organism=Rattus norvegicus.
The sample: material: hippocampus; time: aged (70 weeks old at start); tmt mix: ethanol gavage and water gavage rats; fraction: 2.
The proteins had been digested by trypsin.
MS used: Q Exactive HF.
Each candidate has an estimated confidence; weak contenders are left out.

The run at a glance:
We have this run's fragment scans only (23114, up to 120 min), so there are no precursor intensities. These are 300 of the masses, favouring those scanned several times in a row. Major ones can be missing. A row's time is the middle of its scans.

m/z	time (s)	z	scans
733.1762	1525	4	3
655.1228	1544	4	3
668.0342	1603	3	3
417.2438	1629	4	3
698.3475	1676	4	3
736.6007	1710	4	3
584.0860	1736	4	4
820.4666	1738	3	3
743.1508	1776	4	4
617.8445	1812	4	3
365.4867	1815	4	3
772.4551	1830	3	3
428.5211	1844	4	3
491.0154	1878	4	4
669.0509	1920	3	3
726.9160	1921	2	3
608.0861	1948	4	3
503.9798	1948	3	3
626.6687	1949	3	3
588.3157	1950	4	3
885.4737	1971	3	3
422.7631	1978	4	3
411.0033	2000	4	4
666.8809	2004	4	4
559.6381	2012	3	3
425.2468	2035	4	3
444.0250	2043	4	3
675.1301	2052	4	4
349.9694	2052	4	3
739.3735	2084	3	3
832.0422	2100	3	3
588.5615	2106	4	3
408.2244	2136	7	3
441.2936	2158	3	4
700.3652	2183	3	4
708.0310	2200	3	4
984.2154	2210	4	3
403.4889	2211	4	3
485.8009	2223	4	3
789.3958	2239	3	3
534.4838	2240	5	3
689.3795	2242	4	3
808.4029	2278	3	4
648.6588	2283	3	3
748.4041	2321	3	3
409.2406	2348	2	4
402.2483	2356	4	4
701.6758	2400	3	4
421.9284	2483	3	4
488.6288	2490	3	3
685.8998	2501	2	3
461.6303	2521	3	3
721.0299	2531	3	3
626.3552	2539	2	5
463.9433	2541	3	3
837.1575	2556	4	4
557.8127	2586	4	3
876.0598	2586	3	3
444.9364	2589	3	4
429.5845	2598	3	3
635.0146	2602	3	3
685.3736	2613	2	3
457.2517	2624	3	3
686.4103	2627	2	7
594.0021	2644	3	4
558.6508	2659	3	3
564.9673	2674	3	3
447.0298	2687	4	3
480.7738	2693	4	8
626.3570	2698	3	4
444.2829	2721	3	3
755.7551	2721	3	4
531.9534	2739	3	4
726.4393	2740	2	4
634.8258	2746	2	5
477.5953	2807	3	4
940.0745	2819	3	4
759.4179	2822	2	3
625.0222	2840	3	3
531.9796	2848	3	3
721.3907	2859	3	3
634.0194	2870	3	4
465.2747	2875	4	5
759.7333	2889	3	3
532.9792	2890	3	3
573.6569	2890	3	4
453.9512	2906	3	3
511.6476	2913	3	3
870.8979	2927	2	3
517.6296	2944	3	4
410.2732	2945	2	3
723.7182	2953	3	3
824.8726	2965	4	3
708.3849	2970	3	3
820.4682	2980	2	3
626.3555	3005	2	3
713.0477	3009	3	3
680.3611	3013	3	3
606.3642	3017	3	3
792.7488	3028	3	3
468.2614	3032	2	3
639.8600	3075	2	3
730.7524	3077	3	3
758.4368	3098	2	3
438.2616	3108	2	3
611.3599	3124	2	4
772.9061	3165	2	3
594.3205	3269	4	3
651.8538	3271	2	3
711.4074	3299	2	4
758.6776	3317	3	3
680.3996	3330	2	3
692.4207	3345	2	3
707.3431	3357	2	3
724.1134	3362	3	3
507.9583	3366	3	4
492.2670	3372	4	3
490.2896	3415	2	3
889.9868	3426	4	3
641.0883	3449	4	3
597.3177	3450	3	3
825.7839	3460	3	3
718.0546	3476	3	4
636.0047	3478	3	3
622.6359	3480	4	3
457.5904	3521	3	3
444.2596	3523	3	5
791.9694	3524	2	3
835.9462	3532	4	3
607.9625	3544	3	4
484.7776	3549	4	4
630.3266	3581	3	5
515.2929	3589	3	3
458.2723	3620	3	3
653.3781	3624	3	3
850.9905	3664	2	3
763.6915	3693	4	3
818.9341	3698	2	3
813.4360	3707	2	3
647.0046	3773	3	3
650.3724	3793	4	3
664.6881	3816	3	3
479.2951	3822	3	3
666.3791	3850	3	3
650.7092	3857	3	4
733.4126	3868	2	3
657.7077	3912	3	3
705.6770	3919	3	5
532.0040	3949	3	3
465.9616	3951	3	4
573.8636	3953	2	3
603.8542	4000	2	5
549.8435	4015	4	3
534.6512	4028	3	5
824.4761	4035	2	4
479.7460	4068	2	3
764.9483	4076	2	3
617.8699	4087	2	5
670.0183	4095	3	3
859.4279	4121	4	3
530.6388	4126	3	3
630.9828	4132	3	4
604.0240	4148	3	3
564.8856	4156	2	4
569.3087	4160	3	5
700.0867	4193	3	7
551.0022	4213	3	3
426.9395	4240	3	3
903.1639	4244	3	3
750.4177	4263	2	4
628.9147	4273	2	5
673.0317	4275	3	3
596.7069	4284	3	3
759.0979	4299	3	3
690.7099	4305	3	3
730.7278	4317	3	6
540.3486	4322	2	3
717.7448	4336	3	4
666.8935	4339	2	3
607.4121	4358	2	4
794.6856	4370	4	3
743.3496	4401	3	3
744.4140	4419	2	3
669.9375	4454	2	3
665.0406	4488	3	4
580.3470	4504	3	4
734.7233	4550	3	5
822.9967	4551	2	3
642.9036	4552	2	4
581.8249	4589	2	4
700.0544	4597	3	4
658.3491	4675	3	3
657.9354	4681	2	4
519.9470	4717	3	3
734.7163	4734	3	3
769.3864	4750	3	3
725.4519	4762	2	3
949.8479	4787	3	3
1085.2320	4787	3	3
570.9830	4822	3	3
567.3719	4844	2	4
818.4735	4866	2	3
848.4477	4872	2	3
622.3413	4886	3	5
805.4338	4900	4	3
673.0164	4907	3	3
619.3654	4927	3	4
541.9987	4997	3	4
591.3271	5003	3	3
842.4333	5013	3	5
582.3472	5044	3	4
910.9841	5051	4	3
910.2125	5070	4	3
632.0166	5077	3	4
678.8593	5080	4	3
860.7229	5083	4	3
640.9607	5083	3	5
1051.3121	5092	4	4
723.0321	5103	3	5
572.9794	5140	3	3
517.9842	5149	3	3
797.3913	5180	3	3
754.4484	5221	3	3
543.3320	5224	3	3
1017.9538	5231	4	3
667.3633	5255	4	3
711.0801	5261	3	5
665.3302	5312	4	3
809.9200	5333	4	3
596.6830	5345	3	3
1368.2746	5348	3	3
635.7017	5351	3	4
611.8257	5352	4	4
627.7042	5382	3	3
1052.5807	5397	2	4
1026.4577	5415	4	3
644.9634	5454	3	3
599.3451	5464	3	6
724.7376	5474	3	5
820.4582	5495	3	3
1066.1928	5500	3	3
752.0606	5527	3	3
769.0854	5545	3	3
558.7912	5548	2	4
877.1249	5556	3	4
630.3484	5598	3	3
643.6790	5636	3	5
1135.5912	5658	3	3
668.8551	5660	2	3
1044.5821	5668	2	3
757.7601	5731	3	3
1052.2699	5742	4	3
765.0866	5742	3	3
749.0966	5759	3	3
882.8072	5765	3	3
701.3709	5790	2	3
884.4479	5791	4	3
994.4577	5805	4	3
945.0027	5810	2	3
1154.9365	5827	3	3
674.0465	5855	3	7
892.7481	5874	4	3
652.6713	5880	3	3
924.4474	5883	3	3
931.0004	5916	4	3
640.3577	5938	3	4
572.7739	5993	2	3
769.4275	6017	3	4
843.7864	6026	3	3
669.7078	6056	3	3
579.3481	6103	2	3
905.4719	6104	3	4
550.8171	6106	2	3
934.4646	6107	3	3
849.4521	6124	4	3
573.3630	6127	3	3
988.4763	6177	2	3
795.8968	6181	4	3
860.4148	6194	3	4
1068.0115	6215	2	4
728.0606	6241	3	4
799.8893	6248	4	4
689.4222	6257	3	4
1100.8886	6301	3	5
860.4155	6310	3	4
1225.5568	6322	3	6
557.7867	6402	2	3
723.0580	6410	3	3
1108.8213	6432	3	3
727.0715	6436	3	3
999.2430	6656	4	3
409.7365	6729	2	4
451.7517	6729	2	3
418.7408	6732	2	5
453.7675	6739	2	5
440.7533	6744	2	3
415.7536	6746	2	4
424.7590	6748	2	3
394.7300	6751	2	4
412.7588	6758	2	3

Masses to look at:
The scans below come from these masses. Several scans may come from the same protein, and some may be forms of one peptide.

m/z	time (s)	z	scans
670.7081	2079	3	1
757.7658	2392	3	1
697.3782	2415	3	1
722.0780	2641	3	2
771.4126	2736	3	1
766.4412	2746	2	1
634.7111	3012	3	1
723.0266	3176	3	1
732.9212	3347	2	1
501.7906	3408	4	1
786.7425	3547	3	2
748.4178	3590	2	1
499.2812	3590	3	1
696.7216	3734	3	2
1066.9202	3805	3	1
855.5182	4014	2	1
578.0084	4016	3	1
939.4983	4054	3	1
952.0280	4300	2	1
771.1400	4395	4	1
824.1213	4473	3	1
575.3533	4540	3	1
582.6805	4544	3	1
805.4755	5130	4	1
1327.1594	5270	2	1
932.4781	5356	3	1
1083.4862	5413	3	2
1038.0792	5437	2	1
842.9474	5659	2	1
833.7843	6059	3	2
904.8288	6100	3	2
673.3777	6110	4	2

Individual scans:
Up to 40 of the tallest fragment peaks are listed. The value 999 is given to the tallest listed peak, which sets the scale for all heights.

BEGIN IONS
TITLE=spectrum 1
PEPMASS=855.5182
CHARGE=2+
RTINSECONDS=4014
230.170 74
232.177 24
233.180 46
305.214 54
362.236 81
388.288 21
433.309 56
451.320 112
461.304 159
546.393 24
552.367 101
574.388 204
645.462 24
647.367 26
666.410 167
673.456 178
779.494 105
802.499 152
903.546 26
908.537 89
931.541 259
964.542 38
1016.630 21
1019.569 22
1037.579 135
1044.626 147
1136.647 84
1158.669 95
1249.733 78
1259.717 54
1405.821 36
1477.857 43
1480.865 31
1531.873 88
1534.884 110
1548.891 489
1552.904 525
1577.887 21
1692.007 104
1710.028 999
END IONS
Top candidate: [+304.2071]-GVLVEEINTK[+304.2071]
Conf.: 0.99
Protein: Microtubule-actin cross-linking factor 1 (Macf1, D3ZHV2)
Ion assignments: 1710.028 is precursor, 931.541 is b(6), 574.388 is b(3), 673.456 is b(4), 666.410 is y(3), 461.304 is b(2), 802.499 is b(5), 1044.626 is b(7), 1037.579 is y(6), 451.320 is y(1), 779.494 is y(4), 552.367 is y(2), 1158.669 is b(8), 908.537 is y(5), 1136.647 is y(7), 362.236 is b(1), 1249.733 is y(8), 433.309 is a(2), 1259.717 is b(9), 305.214 is whole tag, 903.546 is a(6), 645.462 is a(4), 546.393 is a(3), 1019.569 is y(6)-H2O, 1016.630 is a(7)

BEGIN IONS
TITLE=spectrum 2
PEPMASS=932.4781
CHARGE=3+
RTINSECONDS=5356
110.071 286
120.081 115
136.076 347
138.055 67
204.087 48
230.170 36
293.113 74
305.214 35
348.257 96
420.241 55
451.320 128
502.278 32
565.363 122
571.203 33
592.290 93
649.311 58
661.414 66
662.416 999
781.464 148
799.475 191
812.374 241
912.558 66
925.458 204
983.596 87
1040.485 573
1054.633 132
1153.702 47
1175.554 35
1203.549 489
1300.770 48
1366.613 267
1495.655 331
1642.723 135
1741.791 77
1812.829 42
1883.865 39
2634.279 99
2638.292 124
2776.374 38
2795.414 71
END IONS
Top candidate: [+304.2071]-DGDGYIDYYEFVAALHPNK[+304.2071]
Conf.: 0.99
Protein: Microtubule-actin cross-linking factor 1 (Macf1, D3ZHV2)
Ion assignments: 662.416 is y(3), 1040.485 is b(7), 1203.549 is b(8), 136.076 is imm Y, 1495.655 is b(10), 110.071 is imm H, 1366.613 is b(9), 812.374 is b(5), 925.458 is b(6), 799.475 is y(4), 781.464 is y(4)-H2O, 1642.723 is b(11), 1054.633 is y(7), 451.320 is y(1), 565.363 is y(2), 120.081 is imm F, 592.290 is b(3), 983.596 is y(6), 1741.791 is b(12), 293.113 is int YE, 2795.414 is precursor, 912.558 is y(5), 649.311 is b(4), 420.241 is b(1), 1300.770 is y(9), 1153.702 is y(8), 1812.829 is b(13), 1883.865 is b(14), 305.214 is whole tag, 1175.554 is a(8), 571.203 is int DYYE

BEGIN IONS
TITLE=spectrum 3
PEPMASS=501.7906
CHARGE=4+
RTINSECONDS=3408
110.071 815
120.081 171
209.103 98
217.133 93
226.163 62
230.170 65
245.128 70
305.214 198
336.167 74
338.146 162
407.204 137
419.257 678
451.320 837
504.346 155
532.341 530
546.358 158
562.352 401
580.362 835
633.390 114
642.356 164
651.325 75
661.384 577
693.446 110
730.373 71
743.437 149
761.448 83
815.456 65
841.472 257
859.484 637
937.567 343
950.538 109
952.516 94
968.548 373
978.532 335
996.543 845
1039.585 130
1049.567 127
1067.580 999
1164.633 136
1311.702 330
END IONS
Top candidate: [+304.2071]-NIEPTHAPFIEK[+304.2071]
Conf.: 0.99
Protein: Microtubule-actin cross-linking factor 1 (Macf1, D3ZHV2)
Ion assignments: 1067.580 is b(7), 996.543 is b(6), 451.320 is y(1), 580.362 is y(2), 110.071 is imm H, 419.257 is b(1), 859.484 is b(5), 661.384 is b(3), 532.341 is b(2), 562.352 is y(2)-H2O, 968.548 is a(6), 937.567 is y(5), 978.532 is b(6)-H2O, 1311.702 is b(9), 841.472 is b(5)-H2O, 305.214 is whole tag, 120.081 is imm F, 504.346 is a(2), 407.204 is int PTHA, 1164.633 is b(8), 1039.585 is a(7), 1049.567 is b(7)-H2O, 633.390 is a(3), 693.446 is y(3), 209.103 is int HA, 217.133 is int PF-CO, 651.325 is int PTHAPF, 336.167 is int PTH, 245.128 is int PF, 226.163 is y(1)^2

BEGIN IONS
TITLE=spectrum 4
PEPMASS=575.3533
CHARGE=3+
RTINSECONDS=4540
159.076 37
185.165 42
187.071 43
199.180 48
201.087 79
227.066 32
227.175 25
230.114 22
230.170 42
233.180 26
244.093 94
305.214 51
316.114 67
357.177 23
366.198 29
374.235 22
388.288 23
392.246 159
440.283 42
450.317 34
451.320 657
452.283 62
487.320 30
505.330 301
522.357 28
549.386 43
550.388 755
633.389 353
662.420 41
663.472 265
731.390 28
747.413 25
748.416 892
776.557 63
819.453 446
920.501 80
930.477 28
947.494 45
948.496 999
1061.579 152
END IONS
Top candidate: [+304.2071]-SIQDAELLVK[+304.2071]
Conf.: 0.99
Protein: Microtubule-actin cross-linking factor 1 (Macf1, D3ZHV2)
Ion assignments: 948.496 is b(6), 748.416 is b(4), 550.388 is y(2), 451.320 is y(1), 819.453 is b(5), 633.389 is b(3), 505.330 is b(2), 663.472 is y(3), 392.246 is b(1), 1061.579 is b(7), 244.093 is int QD, 920.501 is a(6), 201.087 is int AE, 316.114 is int DAE, 776.557 is y(4), 305.214 is whole tag, 199.180 is int LL-CO, 187.071 is int DA, 159.076 is int DA-CO, 487.320 is b(2)-H2O, 930.477 is b(6)-H2O, 731.390 is b(4)-NH3, 227.175 is int LL, 357.177 is int IQD

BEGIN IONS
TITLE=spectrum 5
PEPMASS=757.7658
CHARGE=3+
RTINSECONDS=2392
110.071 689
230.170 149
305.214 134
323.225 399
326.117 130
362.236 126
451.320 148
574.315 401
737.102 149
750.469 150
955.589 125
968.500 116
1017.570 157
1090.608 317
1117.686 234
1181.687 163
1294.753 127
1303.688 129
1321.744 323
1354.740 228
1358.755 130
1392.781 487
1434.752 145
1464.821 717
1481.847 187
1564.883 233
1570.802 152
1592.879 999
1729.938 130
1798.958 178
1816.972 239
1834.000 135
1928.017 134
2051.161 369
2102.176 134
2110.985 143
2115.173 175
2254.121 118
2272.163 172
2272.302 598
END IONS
Top candidate: [+304.2071]-K[+304.2071]AM[+15.9949]PEPQDGELK[+304.2071]
Conf.: 0.90
Protein: Vesicle amine transport 1-like (Vat1l, M0R3N4)
Ion assignments: 1090.608 is y(7), 1117.686 is b(5)-CH4SO, 1181.687 is b(5), 750.469 is y(4), 451.320 is y(1), 305.214 is whole tag, 955.589 is b(3)

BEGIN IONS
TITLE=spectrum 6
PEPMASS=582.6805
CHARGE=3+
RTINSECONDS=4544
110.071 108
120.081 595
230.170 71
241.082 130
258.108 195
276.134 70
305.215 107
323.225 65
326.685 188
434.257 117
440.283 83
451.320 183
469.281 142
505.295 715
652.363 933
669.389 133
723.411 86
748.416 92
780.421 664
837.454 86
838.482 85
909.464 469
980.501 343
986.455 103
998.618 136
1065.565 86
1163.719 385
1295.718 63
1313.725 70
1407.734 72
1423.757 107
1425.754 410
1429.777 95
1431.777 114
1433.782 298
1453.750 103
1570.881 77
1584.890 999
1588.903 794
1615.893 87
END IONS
Top candidate: unknown

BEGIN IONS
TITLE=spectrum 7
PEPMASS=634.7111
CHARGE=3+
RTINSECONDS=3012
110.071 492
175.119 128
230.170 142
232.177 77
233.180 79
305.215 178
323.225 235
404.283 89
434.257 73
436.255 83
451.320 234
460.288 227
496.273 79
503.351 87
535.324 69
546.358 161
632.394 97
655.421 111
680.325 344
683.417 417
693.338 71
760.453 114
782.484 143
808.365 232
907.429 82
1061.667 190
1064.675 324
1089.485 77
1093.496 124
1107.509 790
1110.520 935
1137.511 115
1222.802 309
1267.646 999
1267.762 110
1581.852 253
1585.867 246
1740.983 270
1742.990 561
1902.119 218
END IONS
Top candidate: [+304.2071]-EMDPEK[+304.2071]LK[+304.2071]
Conf.: 0.90
Protein: Auxilin (Dnajc6, A0A8I6AMT9)
Ion assignments: 680.325 is b(3), 1222.802 is y(5), 451.320 is y(1), 1902.119 is precursor, 305.215 is whole tag, 434.257 is b(1)

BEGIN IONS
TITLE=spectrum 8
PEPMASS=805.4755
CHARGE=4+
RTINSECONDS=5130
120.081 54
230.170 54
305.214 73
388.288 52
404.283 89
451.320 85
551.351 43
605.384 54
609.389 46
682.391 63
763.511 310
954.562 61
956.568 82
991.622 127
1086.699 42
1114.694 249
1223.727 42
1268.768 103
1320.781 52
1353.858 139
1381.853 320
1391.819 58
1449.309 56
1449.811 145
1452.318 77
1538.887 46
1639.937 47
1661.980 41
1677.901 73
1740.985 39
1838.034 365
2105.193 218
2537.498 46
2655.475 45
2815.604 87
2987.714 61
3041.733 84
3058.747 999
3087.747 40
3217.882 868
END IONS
Top candidate: [+304.2071]-VFMK[+304.2071]PGLPTTFATLDIDGVRK[+304.2071]
Conf.: 0.99
Protein: Gephyrin (Gphn, Q03555)
Ion assignments: 1838.034 is y(14), 1381.853 is b(7), 763.511 is y(4), 1114.694 is b(4), 2105.193 is y(17), 1353.858 is a(7), 991.622 is y(6), 1268.768 is b(6), 404.283 is b(1), 2815.604 is y(20), 451.320 is y(1), 305.214 is whole tag, 682.391 is b(3), 1391.819 is y(10), 120.081 is imm F, 1320.781 is y(9), 1639.937 is y(12), 2537.498 is y(18), 1538.887 is y(11), 551.351 is b(2), 1086.699 is a(4), 1740.985 is y(13)

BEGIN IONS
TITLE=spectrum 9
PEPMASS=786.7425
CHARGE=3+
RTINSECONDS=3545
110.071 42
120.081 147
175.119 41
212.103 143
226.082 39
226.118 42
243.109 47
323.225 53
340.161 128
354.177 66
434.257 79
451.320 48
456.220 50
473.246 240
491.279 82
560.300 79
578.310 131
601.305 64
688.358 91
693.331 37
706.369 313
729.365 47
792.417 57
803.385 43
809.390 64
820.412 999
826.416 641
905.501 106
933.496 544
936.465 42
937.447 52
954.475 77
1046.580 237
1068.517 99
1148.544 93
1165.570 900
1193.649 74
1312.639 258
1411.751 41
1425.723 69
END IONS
Top candidate: [+304.2071]-EGSQNLLFPNQPQQPNSR
Conf.: 0.99
Protein: Roundabout guidance receptor 2 (Robo2, F1M950)
Ion assignments: 820.412 is b(5), 1165.570 is y(10), 826.416 is y(7), 933.496 is b(6), 706.369 is b(4), 1312.639 is y(11), 473.246 is y(4), 1046.580 is b(7), 120.081 is imm F, 212.103 is int PN, 578.310 is b(3), 340.161 is int PNQ, 905.501 is a(6), 1068.517 is y(9), 1148.544 is y(10)-NH3, 688.358 is b(4)-H2O, 491.279 is b(2), 434.257 is b(1), 560.300 is b(3)-H2O, 954.475 is y(8), 1193.649 is b(8), 1425.723 is y(12), 354.177 is int QPQ, 809.390 is y(7)-NH3, 601.305 is y(5), 792.417 is a(5), 937.447 is y(8)-NH3, 456.220 is y(4)-NH3, 729.365 is y(6), 243.109 is int QN, 803.385 is b(5)-NH3, 226.118 is int QP, 936.465 is y(8)-H2O, 175.119 is y(1), 693.331 is int PNQPQQ

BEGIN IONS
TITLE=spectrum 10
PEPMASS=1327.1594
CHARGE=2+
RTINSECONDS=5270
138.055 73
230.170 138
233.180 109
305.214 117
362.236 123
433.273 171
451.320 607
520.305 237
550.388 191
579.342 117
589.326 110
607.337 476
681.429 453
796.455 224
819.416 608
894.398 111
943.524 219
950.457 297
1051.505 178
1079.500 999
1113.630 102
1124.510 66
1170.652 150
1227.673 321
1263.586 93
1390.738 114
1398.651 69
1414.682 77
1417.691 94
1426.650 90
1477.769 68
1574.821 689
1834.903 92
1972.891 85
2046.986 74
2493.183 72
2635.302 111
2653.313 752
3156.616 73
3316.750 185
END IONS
Top candidate: [+304.2071]-GASSPDMEPSYGGGLFDMVK[+304.2071]
Conf.: 0.99
Protein: Auxilin (Dnajc6, A0A8I6AMT9)
Ion assignments: 1079.500 is b(8), 2653.313 is precursor, 1574.821 is y(12), 819.416 is b(6), 451.320 is y(1), 607.337 is b(4), 681.429 is y(3), 1227.673 is y(9), 950.457 is b(7), 520.305 is b(3), 796.455 is y(4), 943.524 is y(5), 550.388 is y(2), 1051.505 is a(8), 433.273 is b(2), 1170.652 is y(8), 362.236 is b(1), 579.342 is a(4), 305.214 is whole tag, 1390.738 is y(10), 589.326 is b(4)-H2O, 1113.630 is y(7), 1263.586 is b(10), 1834.903 is y(14), 1426.650 is b(11), 1972.891 is b(17), 2046.986 is y(16), 1398.651 is a(11), 1477.769 is y(11)

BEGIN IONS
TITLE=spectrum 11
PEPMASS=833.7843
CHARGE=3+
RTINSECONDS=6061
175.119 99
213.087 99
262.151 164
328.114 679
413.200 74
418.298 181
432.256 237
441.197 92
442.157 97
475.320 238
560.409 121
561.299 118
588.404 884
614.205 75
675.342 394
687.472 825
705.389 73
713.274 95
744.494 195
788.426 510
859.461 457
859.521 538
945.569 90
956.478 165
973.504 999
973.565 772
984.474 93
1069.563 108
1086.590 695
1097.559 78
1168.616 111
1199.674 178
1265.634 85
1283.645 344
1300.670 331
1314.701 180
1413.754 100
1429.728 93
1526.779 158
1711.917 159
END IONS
Top candidate: [+304.2071]-LGIVGDNPDDLLNALNEGISR
Conf.: 0.99
Protein: Gephyrin (Gphn, Q03555)
Ion assignments: 973.504 is y(9), 588.404 is b(3), 687.472 is b(4), 973.565 is b(7), 1086.590 is y(10), 328.114 is int PDD, 859.521 is b(6), 788.426 is y(7), 859.461 is y(8), 675.342 is y(6), 1283.645 is b(10)-NH3, 1300.670 is b(10), 475.320 is b(2), 432.256 is y(4), 744.494 is b(5), 418.298 is b(1), 1314.701 is y(12), 1199.674 is y(11), 956.478 is y(18)^2, 262.151 is y(2), 1711.917 is b(14), 1526.779 is y(14), 560.409 is a(3), 561.299 is y(5), 1168.616 is b(9)-NH3, 1069.563 is y(10)-NH3, 1413.754 is b(11), 175.119 is y(1), 213.087 is int PD, 442.157 is int DNPD, 1429.728 is y(13), 441.197 is int PDDL, 945.569 is a(7)

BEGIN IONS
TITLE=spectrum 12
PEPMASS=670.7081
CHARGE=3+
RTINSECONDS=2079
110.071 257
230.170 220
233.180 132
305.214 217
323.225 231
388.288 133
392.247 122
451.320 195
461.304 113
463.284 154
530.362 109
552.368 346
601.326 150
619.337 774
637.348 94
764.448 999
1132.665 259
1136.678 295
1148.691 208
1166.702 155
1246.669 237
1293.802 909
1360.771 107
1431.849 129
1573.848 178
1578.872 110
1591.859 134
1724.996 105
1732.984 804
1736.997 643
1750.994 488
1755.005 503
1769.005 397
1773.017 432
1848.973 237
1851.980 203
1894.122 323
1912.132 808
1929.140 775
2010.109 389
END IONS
Top candidate: not identified

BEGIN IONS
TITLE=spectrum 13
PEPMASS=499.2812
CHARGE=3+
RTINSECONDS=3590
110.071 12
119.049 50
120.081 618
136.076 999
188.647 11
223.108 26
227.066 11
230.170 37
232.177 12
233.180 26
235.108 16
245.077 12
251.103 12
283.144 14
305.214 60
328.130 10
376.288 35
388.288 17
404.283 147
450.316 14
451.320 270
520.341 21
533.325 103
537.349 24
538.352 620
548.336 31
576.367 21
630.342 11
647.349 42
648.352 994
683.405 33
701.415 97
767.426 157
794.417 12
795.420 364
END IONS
Top candidate: [+304.2071]-VEDFYSK[+304.2071]
Conf.: 0.99
Protein: Microtubule-actin cross-linking factor 1 (Macf1, D3ZHV2)
Ion assignments: 136.076 is imm Y, 648.352 is b(3), 538.352 is y(2), 120.081 is imm F, 795.420 is b(4), 451.320 is y(1), 767.426 is a(4), 404.283 is b(1), 533.325 is b(2), 701.415 is y(3), 305.214 is whole tag, 376.288 is a(1), 683.405 is y(3)-H2O, 223.108 is int YS-CO, 520.341 is y(2)-H2O, 245.077 is int ED, 251.103 is int YS, 227.066 is int ED-H2O, 630.342 is b(3)-H2O

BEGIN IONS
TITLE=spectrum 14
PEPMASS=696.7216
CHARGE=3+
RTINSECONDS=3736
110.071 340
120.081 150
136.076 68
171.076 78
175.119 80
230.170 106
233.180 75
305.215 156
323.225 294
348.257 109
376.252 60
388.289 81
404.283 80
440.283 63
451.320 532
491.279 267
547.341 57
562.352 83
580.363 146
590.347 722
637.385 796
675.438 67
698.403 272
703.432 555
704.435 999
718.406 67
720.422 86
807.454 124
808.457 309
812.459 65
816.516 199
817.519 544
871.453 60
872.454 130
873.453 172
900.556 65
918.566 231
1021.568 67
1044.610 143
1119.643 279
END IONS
Top candidate: [+304.2071]-ADVIITSGGVSM[+15.9949]GEK[+304.2071]
Conf.: 0.99
Protein: Gephyrin (Gphn, Q03555)
Ion assignments: 637.385 is y(3), 590.347 is b(3), 703.432 is b(4), 451.320 is y(1), 491.279 is b(2), 816.516 is b(5), 305.215 is whole tag, 580.363 is y(2), 807.454 is y(5)-CH4SO, 348.257 is a(1), 720.422 is y(4)-CH4SO, 562.352 is a(3), 675.438 is a(4), 376.252 is b(1), 871.453 is y(5)

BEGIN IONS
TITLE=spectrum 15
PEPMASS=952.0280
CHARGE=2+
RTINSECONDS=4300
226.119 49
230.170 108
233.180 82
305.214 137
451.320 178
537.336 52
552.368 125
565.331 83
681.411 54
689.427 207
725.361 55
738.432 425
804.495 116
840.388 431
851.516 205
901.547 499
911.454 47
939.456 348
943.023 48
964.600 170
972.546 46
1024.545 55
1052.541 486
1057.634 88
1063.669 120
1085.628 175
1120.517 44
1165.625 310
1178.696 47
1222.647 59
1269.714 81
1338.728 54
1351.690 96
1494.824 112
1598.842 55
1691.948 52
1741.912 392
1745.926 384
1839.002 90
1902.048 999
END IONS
Top candidate: [+304.2071]-PYC[+57.0215]DVLIGETK[+304.2071]
Conf.: 0.99
Protein: Auxilin (Dnajc6, A0A8I6AMT9)
Ion assignments: 1052.541 is b(6), 840.388 is b(4), 738.432 is y(4), 939.456 is b(5), 1165.625 is b(7), 851.516 is y(5), 451.320 is y(1), 964.600 is y(6), 305.214 is whole tag, 552.368 is y(2), 1063.669 is y(7), 1351.690 is b(9), 565.331 is b(2), 1222.647 is b(8), 725.361 is b(3), 1024.545 is a(6), 681.411 is y(3), 1338.728 is y(9), 537.336 is a(2), 943.023 is precursor-H2O^2, 1178.696 is y(8)

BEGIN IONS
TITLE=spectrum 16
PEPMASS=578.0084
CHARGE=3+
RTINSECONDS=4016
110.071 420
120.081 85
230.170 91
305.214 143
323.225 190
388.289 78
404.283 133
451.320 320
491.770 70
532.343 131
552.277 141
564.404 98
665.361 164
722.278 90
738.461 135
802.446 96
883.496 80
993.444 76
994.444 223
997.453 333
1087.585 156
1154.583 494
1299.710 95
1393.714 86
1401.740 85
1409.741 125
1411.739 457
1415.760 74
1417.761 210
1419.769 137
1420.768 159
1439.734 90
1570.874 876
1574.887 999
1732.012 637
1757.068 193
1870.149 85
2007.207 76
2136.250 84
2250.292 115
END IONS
Top candidate: none found

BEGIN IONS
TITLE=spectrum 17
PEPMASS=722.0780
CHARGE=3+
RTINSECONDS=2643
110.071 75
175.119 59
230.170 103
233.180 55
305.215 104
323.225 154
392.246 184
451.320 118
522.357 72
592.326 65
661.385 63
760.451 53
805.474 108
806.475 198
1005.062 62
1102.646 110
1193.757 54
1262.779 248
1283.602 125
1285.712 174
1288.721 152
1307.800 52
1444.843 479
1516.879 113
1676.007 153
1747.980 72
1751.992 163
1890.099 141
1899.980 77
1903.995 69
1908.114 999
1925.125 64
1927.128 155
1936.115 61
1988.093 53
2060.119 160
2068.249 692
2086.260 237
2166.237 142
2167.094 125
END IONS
Top candidate: no confident match

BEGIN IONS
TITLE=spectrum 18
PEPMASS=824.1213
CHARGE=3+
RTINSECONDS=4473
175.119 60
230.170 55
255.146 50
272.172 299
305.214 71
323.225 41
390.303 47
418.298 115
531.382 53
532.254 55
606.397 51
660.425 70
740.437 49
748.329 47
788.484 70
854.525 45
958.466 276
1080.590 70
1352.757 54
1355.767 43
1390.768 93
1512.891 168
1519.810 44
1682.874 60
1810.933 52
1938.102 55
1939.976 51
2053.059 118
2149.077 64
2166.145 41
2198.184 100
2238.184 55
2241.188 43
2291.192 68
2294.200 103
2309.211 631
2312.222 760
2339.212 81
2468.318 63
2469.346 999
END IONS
Top candidate: [+304.2071]-ILEQYEK[+304.2071]PLSEMEPR
Conf.: 0.99
Protein: Rho guanine nucleotide exchange factor 10 (Arhgef10, A6IWD5)
Ion assignments: 272.172 is y(2), 958.466 is y(8), 1512.891 is b(7), 2053.059 is y(14), 418.298 is b(1), 1390.768 is y(9), 305.214 is whole tag, 788.484 is b(4), 1080.590 is b(6), 660.425 is b(3), 1682.874 is y(11), 175.119 is y(1), 532.254 is y(4), 531.382 is b(2), 1810.933 is y(12), 1939.976 is y(13), 255.146 is y(2)-NH3, 390.303 is a(1), 748.329 is y(6), 1519.810 is y(10)

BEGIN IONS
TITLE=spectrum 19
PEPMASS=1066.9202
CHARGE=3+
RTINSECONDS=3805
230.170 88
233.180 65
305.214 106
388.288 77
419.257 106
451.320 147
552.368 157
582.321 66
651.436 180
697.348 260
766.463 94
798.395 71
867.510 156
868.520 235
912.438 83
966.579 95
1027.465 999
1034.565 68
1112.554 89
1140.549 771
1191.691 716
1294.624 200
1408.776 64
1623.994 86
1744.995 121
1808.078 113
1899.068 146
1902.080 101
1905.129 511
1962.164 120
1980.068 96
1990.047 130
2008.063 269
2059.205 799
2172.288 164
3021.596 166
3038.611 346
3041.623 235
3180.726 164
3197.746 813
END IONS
Top candidate: [+304.2071]-NYDTNDLPGPPSK[+304.2071]PQVTDVTK[+304.2071]
Conf.: 0.99
Protein: Roundabout guidance receptor 2 (Robo2, F1M950)
Ion assignments: 1027.465 is b(6), 2059.205 is y(14), 1140.549 is b(7), 1191.691 is y(8), 1905.129 is y(12), 2008.063 is b(13), 697.348 is b(3), 868.520 is int PGPPSK[+304.2071], 1294.624 is b(9), 651.436 is y(3), 2172.288 is y(15), 552.368 is y(2), 867.510 is y(5), 451.320 is y(1), 1990.047 is b(13)-H2O, 1962.164 is y(13), 1808.078 is y(11), 305.214 is whole tag, 419.257 is b(1), 1980.068 is a(13), 966.579 is y(6), 766.463 is y(4), 1112.554 is a(7), 1623.994 is y(9), 912.438 is b(5), 798.395 is b(4), 582.321 is b(2)

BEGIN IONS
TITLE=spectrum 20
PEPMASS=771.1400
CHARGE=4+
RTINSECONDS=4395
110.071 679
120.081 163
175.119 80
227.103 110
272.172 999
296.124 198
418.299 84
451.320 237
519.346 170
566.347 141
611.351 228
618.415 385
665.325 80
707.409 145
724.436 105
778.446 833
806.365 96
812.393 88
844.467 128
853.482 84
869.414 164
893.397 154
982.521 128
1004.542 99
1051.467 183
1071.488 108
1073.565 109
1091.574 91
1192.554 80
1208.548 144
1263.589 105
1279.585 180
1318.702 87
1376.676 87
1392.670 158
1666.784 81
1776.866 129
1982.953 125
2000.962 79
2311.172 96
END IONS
Top candidate: [+304.2071]-LTVC[+57.0215]PESVQPLSSQSLSASSSTGSDPR
Conf.: 0.99
Protein: Chondroitin sulfate proteoglycan 4 (Cspg4, Q00657)
Ion assignments: 272.172 is y(2), 778.446 is b(4), 618.415 is b(3), 1051.467 is y(11), 519.346 is b(2), 893.397 is y(9), 227.103 is int PE, 1073.565 is b(7)-H2O, 1004.542 is b(6), 806.365 is y(8), 1091.574 is b(7), 1318.702 is b(9), 418.299 is b(1), 1666.784 is y(17), 175.119 is y(1)

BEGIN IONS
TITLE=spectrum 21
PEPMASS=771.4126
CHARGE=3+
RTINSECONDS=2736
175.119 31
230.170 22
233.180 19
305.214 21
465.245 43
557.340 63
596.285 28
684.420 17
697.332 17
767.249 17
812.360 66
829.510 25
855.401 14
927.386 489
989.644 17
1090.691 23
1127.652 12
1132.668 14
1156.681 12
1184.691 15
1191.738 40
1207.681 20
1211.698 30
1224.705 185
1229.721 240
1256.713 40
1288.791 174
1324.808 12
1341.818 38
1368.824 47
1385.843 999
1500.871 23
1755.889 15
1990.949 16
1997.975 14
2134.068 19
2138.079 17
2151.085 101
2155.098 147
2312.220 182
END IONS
Top candidate: [+304.2071]-C[+57.0215]MTDDPPTTK[+304.2071]PLTAR
Conf.: 0.99
Protein: NADH dehydrogenase [ubiquinone] 1 alpha subcomplex subunit 12 (Ndufa12, F1LXA0)
Ion assignments: 1385.843 is y(10), 927.386 is b(5), 2312.220 is precursor, 1288.791 is y(9), 812.360 is b(4), 557.340 is y(5), 1368.824 is y(10)-NH3, 465.245 is b(1), 1191.738 is y(8), 175.119 is y(1), 596.285 is b(2), 829.510 is int PPTTK[+304.2071], 1090.691 is y(7), 1500.871 is y(11), 305.214 is whole tag, 697.332 is b(3), 989.644 is y(6), 684.420 is y(10)-H2O^2, 1755.889 is b(10)

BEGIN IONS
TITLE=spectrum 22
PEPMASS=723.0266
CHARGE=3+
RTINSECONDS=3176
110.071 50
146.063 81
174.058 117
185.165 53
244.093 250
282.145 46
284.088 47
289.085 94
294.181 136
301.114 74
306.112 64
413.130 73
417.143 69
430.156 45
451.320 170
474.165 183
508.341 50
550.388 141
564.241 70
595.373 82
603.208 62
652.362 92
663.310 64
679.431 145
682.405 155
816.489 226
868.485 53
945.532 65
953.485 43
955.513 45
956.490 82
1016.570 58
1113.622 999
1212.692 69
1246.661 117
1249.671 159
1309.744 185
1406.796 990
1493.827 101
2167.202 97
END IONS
Top candidate: [+42.0106]-MDQGEASPPVPAEHEVK[+304.2071]
Conf.: 0.99
Protein: Rho guanine nucleotide exchange factor 10 (Arhgef10, A6IWD5)
Ion assignments: 1113.622 is y(7), 1406.796 is y(10), 244.093 is int DQ, 816.489 is y(4), 1309.744 is y(9), 474.165 is b(4), 451.320 is y(1), 679.431 is y(3), 550.388 is y(2), 294.181 is int PPV, 174.058 is b(1), 1493.827 is y(11), 289.085 is b(2), 146.063 is a(1), 301.114 is int DQG, 564.241 is int PAEHE, 417.143 is b(3), 1212.692 is y(8), 945.532 is y(5), 663.310 is int PAEHEV, 603.208 is b(5), 1016.570 is y(6), 110.071 is imm H, 282.145 is int SPP, 430.156 is int DQGE

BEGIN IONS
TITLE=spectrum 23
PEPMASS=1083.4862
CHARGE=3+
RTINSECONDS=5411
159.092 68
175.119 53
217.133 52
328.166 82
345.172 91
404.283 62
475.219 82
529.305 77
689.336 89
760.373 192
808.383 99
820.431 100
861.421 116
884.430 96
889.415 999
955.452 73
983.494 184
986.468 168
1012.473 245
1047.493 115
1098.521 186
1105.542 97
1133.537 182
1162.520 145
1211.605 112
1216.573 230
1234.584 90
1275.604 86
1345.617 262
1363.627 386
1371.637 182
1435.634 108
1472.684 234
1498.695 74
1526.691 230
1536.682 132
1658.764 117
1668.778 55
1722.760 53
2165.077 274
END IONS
Top candidate: [+304.2071]-SHC[+57.0215]AEPFTEYWTC[+57.0215]LDYSSM[+15.9949]QLFR
Conf.: 0.99
Protein: NADH dehydrogenase [ubiquinone] 1 alpha subcomplex subunit 8 (Ndufa8, F7EXQ7)
Ion assignments: 889.415 is b(5), 1363.627 is b(9), 1345.617 is b(9)-H2O, 1472.684 is y(12)-CH4SO, 1216.573 is b(8)-H2O, 1526.691 is b(10), 760.373 is b(4), 1098.521 is y(9)-CH4SO, 983.494 is y(8)-CH4SO, 1133.537 is b(7), 1371.637 is y(11)-CH4SO, 986.468 is b(6), 1162.520 is y(9), 1536.682 is y(12), 1658.764 is y(13)-CH4SO, 861.421 is a(5), 1047.493 is y(8), 1211.605 is y(10)-CH4SO, 1435.634 is y(11), 820.431 is y(7)-CH4SO, 1105.542 is a(7), 884.430 is y(7), 345.172 is b(3)^2, 1234.584 is b(8), 689.336 is b(3), 1275.604 is y(10), 475.219 is int EPFT, 529.305 is b(2), 1498.695 is a(10), 159.092 is imm W, 1722.760 is y(13), 175.119 is y(1)

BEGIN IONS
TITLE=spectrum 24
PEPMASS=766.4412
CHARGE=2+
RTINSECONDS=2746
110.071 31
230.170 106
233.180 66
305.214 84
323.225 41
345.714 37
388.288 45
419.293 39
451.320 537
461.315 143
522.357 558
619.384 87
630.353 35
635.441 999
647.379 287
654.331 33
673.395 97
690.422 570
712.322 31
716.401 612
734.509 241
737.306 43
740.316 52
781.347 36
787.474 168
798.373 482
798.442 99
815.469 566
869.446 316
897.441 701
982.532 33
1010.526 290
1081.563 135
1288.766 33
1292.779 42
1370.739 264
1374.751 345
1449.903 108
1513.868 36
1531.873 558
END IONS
Top candidate: [+304.2071]-RGEC[+47.9847]VLAK[+304.2071]
Conf.: 0.90
Protein: Gephyrin (Gphn, Q03555)
Ion assignments: 635.441 is y(3), 897.441 is b(5), 522.357 is y(2), 1531.873 is precursor, 451.320 is y(1), 798.373 is b(4), 869.446 is a(5), 1010.526 is b(6), 647.379 is b(3), 734.509 is y(4), 461.315 is b(1), 1081.563 is b(7), 619.384 is a(3), 305.214 is whole tag, 781.347 is b(4)-NH3, 630.353 is b(3)-NH3, 982.532 is a(6)

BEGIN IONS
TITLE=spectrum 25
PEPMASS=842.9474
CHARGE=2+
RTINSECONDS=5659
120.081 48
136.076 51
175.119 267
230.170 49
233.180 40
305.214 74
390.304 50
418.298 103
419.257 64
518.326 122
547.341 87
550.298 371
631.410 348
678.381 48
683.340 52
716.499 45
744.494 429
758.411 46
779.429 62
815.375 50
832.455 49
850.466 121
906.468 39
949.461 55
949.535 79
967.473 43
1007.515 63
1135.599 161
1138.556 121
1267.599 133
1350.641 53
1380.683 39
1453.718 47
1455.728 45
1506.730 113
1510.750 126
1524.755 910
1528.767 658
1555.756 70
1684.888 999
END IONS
Top candidate: [+304.2071]-LEMTAVADIFDR
Conf.: 0.99
Protein: Microtubule-actin cross-linking factor 1 (Macf1, D3ZHV2)
Ion assignments: 1684.888 is precursor, 550.298 is y(4), 175.119 is y(1), 1135.599 is b(8), 1267.599 is y(11), 1138.556 is y(10), 850.466 is b(5), 418.298 is b(1), 547.341 is b(2), 949.535 is b(6), 305.214 is whole tag, 1007.515 is y(9), 779.429 is b(4), 390.304 is a(1), 832.455 is b(5)-H2O, 678.381 is b(3), 120.081 is imm F, 906.468 is y(8)

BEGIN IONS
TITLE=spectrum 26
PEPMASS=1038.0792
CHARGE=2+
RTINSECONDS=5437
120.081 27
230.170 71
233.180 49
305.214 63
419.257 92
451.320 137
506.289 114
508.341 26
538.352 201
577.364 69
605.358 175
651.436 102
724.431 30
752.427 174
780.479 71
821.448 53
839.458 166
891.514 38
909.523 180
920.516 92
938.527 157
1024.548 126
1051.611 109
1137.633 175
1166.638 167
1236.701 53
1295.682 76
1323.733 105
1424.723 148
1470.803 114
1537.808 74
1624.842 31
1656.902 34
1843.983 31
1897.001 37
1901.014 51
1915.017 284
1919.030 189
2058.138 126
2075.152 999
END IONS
Top candidate: [+304.2071]-NSVFSVLDEEISK[+304.2071]
Conf.: 0.99
Protein: Microtubule-actin cross-linking factor 1 (Macf1, D3ZHV2)
Ion assignments: 2075.152 is precursor, 538.352 is y(2), 909.523 is y(5), 605.358 is b(3), 1137.633 is y(7), 752.427 is b(4), 1166.638 is b(8), 839.458 is b(5), 938.527 is b(6), 1424.723 is b(10), 451.320 is y(1), 1024.548 is y(6), 506.289 is b(2), 1470.803 is y(10), 1051.611 is b(7), 1323.733 is y(9), 651.436 is y(3), 920.516 is b(6)-H2O, 419.257 is b(1), 1295.682 is b(9), 1537.808 is b(11), 780.479 is y(4), 577.364 is a(3), 305.214 is whole tag, 1236.701 is y(8), 821.448 is b(5)-H2O, 891.514 is y(5)-H2O, 1656.902 is y(12), 1624.842 is b(12), 724.431 is a(4), 120.081 is imm F

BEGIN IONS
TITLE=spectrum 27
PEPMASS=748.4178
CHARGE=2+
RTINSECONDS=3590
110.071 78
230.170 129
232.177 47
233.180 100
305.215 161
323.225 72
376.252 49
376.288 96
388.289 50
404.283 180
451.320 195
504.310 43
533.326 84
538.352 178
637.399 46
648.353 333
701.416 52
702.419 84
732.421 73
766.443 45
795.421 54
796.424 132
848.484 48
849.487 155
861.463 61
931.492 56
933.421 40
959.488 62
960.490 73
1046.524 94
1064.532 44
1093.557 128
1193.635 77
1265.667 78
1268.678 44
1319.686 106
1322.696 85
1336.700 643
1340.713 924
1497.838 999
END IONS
The same neutral mass as scan 13, in a different charge state and at about the same time. Shared peaks include that scan's b(1), b(2), b(3), b(4), y(1), y(2) and y(3).
Top candidate: [+304.2071]-VEDFYSK[+304.2071]
Conf.: 0.99
Protein: Microtubule-actin cross-linking factor 1 (Macf1, D3ZHV2)
Ion assignments: 648.353 is b(3), 451.320 is y(1), 404.283 is b(1), 538.352 is y(2), 305.215 is whole tag, 376.288 is a(1), 533.326 is b(2), 795.421 is b(4), 701.416 is y(3), 848.484 is y(4)

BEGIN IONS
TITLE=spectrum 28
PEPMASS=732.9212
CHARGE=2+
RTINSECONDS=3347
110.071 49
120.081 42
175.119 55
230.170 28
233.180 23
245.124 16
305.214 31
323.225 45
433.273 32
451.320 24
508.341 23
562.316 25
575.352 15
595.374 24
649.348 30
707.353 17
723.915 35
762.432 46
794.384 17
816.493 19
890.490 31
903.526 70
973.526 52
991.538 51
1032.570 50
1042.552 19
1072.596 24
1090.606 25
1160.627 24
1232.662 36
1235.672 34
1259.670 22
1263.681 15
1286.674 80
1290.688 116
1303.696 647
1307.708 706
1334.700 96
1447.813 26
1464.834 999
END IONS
Top candidate: [+304.2071]-QESLQTVLSR
Conf.: 0.99
Protein: Microtubule-actin cross-linking factor 1 (Macf1, D3ZHV2)
Ion assignments: 1464.834 is precursor, 903.526 is y(8), 175.119 is y(1), 973.526 is b(6)-H2O, 991.538 is b(6), 1032.570 is y(9), 762.432 is b(4), 723.915 is precursor-H2O^2, 433.273 is b(1), 305.214 is whole tag, 890.490 is b(5), 649.348 is b(3), 562.316 is b(2), 1090.606 is b(7), 1072.596 is b(7)-H2O, 816.493 is y(7), 245.124 is y(2)-NH3, 575.352 is y(5)

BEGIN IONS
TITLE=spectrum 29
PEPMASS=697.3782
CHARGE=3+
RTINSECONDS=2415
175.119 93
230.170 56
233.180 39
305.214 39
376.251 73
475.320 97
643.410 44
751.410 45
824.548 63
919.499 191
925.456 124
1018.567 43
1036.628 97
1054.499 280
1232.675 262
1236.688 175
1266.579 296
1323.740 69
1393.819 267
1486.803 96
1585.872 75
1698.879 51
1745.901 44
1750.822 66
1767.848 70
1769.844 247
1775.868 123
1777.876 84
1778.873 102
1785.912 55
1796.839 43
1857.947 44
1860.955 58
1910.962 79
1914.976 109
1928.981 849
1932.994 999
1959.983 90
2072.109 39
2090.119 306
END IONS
Top candidate: [+304.2071]-SK[+304.2071]PDEGTYVC[+57.0215]VAR
Conf.: 0.99
Protein: Roundabout guidance receptor 2 (Robo2, F1M950)
Ion assignments: 2090.119 is precursor, 1266.579 is y(11), 1054.499 is y(9), 925.456 is y(8), 1036.628 is b(4), 1486.803 is b(8), 175.119 is y(1), 1585.872 is b(9), 1323.740 is b(7), 824.548 is b(2), 1698.879 is y(12), 1745.901 is b(10), 305.214 is whole tag

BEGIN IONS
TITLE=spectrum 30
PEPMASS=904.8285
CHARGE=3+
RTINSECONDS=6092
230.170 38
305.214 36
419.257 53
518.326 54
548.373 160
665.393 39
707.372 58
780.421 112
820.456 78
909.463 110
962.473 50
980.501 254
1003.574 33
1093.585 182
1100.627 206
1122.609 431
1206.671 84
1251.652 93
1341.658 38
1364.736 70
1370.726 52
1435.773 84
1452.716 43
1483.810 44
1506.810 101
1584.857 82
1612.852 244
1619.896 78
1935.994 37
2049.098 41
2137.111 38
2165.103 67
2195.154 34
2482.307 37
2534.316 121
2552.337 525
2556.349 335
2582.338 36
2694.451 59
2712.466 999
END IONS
Top candidate: [+304.2071]-NVFDEAILAALEPPETQPK[+304.2071] with a sodium ion in place of a proton (+21.982 Da) (unlocalised)
Conf.: 0.90
Protein: a variant or close relative of Cell division control protein 42 homolog (Cdc42, Q8CFN2)
Ion assignments: 2712.466 is precursor, 980.501 is b(6), 1612.852 is b(12), 1100.627 is y(7), 1093.585 is b(7), 548.373 is y(2), 780.421 is b(4), 909.463 is b(5), 1506.810 is y(11), 1251.652 is y(8), 1206.671 is b(8), 1435.773 is y(10), 1584.857 is a(12), 1619.896 is y(12), 1364.736 is y(9), 2165.103 is b(17), 518.326 is b(2), 419.257 is b(1), 665.393 is b(3), 2137.111 is a(17), 1935.994 is b(15), 305.214 is whole tag, 2195.154 is y(17), 1003.574 is y(6)

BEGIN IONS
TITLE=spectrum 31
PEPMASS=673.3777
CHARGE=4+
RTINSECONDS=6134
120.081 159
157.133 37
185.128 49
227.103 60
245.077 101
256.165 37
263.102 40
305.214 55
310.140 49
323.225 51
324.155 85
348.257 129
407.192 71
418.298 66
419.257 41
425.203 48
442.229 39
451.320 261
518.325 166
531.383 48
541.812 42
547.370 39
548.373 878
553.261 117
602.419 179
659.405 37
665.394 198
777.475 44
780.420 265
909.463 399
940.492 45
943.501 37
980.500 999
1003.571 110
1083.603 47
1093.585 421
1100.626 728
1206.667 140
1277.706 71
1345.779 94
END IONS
Against scan 30, this peptide measures about 21.98 Da lighter. Shared peaks include that scan's b(4), b(5), b(6), b(7), b(8), y(2), y(6) and y(7).
Top candidate: [+304.2071]-NVFDEAILAALEPPETQPK[+304.2071]
Conf.: 0.99
Protein: a variant or close relative of Cell division control protein 42 homolog (Cdc42, Q8CFN2)
Ion assignments: 980.500 is b(6), 548.373 is y(2), 1100.626 is y(7), 1093.585 is b(7), 909.463 is b(5), 780.420 is b(4), 451.320 is y(1), 665.394 is b(3), 518.325 is b(2), 120.081 is imm F, 1206.667 is b(8), 553.261 is int PPETQ, 1003.571 is y(6), 245.077 is int DE, 324.155 is int EPP, 1277.706 is b(9), 227.103 is int EP, 305.214 is whole tag, 185.128 is int AI, 425.203 is int PPET, 1083.603 is y(7)-NH3, 777.475 is y(4), 541.812 is y(7)-H2O^2, 419.257 is b(1), 263.102 is int FD, 659.405 is y(3)-NH3, 157.133 is int AI-CO, 256.165 is int LAA

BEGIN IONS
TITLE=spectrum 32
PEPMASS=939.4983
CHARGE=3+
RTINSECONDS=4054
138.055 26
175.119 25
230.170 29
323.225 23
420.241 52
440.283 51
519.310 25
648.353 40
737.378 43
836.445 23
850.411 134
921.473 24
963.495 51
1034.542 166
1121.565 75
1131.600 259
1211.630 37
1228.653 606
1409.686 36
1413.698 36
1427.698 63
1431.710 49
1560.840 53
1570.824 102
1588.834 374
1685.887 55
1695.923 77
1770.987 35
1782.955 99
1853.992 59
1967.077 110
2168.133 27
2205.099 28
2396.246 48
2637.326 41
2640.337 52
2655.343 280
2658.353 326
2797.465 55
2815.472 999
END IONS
Top candidate: no peptide assigned

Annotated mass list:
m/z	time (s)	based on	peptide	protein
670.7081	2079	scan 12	unassigned	-
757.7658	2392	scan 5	[+304.2071]-K[+304.2071]AM[+15.9949]PEPQDGELK[+304.2071]	Vat1l
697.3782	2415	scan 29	[+304.2071]-SK[+304.2071]PDEGTYVC[+57.0215]VAR	Robo2
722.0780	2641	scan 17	unassigned	-
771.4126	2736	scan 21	[+304.2071]-C[+57.0215]MTDDPPTTK[+304.2071]PLTAR	Ndufa12
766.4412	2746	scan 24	[+304.2071]-RGEC[+47.9847]VLAK[+304.2071]	Gphn
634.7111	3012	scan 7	[+304.2071]-EMDPEK[+304.2071]LK[+304.2071]	Dnajc6
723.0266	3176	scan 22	[+42.0106]-MDQGEASPPVPAEHEVK[+304.2071]	Arhgef10
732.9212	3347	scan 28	[+304.2071]-QESLQTVLSR	Macf1
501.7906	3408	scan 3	[+304.2071]-NIEPTHAPFIEK[+304.2071]	Macf1
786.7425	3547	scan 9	[+304.2071]-EGSQNLLFPNQPQQPNSR	Robo2
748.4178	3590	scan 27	[+304.2071]-VEDFYSK[+304.2071]	Macf1
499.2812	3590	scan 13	[+304.2071]-VEDFYSK[+304.2071]	Macf1
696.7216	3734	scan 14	[+304.2071]-ADVIITSGGVSM[+15.9949]GEK[+304.2071]	Gphn
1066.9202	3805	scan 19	[+304.2071]-NYDTNDLPGPPSK[+304.2071]PQVTDVTK[+304.2071]	Robo2
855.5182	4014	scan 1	[+304.2071]-GVLVEEINTK[+304.2071]	Macf1
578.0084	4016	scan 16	unassigned	-
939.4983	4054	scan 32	unassigned	-
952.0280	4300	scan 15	[+304.2071]-PYC[+57.0215]DVLIGETK[+304.2071]	Dnajc6
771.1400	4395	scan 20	[+304.2071]-LTVC[+57.0215]PESVQPLSSQSLSASSSTGSDPR	Cspg4
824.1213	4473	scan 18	[+304.2071]-ILEQYEK[+304.2071]PLSEMEPR	Arhgef10
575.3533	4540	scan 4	[+304.2071]-SIQDAELLVK[+304.2071]	Macf1
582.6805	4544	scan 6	unassigned	-
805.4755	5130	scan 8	[+304.2071]-VFMK[+304.2071]PGLPTTFATLDIDGVRK[+304.2071]	Gphn
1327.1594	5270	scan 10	[+304.2071]-GASSPDMEPSYGGGLFDMVK[+304.2071]	Dnajc6
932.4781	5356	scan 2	[+304.2071]-DGDGYIDYYEFVAALHPNK[+304.2071]	Macf1
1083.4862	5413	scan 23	[+304.2071]-SHC[+57.0215]AEPFTEYWTC[+57.0215]LDYSSM[+15.9949]QLFR	Ndufa8
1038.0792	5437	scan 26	[+304.2071]-NSVFSVLDEEISK[+304.2071]	Macf1
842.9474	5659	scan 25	[+304.2071]-LEMTAVADIFDR	Macf1
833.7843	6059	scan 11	[+304.2071]-LGIVGDNPDDLLNALNEGISR	Gphn
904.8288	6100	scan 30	[+304.2071]-NVFDEAILAALEPPETQPK[+304.2071], carrying a sodium ion in place of a proton (+21.982 Da) at an undetermined site	a variant or close relative of Cdc42
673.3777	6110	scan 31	[+304.2071]-NVFDEAILAALEPPETQPK[+304.2071]	a variant or close relative of Cdc42

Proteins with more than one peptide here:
- Scans 1, 2, 3, 4, 13, 25, 26, 27 and 28: 8 peptides of Microtubule-actin cross-linking factor 1 (Macf1, D3ZHV2). These scans cover residues 1165-1174, 1211-1223, 2313-2322, 2390-2399, 3168-3174, 4990-5001 and 5122-5152 of its 5430 residues.
- Scans 7, 10 and 15: 3 peptides of Auxilin (Dnajc6, A0A8I6AMT9). These scans cover residues 63-82, 308-318 and 869-876 of its 968 residues.
- Scans 8, 11, 14 and 24: 4 peptides of Gephyrin (Gphn, Q03555). These scans cover residues 498-505, 576-611 and 631-651 of its 768 residues.
- Scans 9, 19 and 29: 3 peptides of Roundabout guidance receptor 2 (Robo2, F1M950). These scans cover residues 101-113, 354-371 and 519-539 of its 1533 residues.
- Scans 18 and 22: 2 peptides of Rho guanine nucleotide exchange factor 10 (Arhgef10, A6IWD5). These scans cover residues 1-17 and 450-464 of its 1373 residues.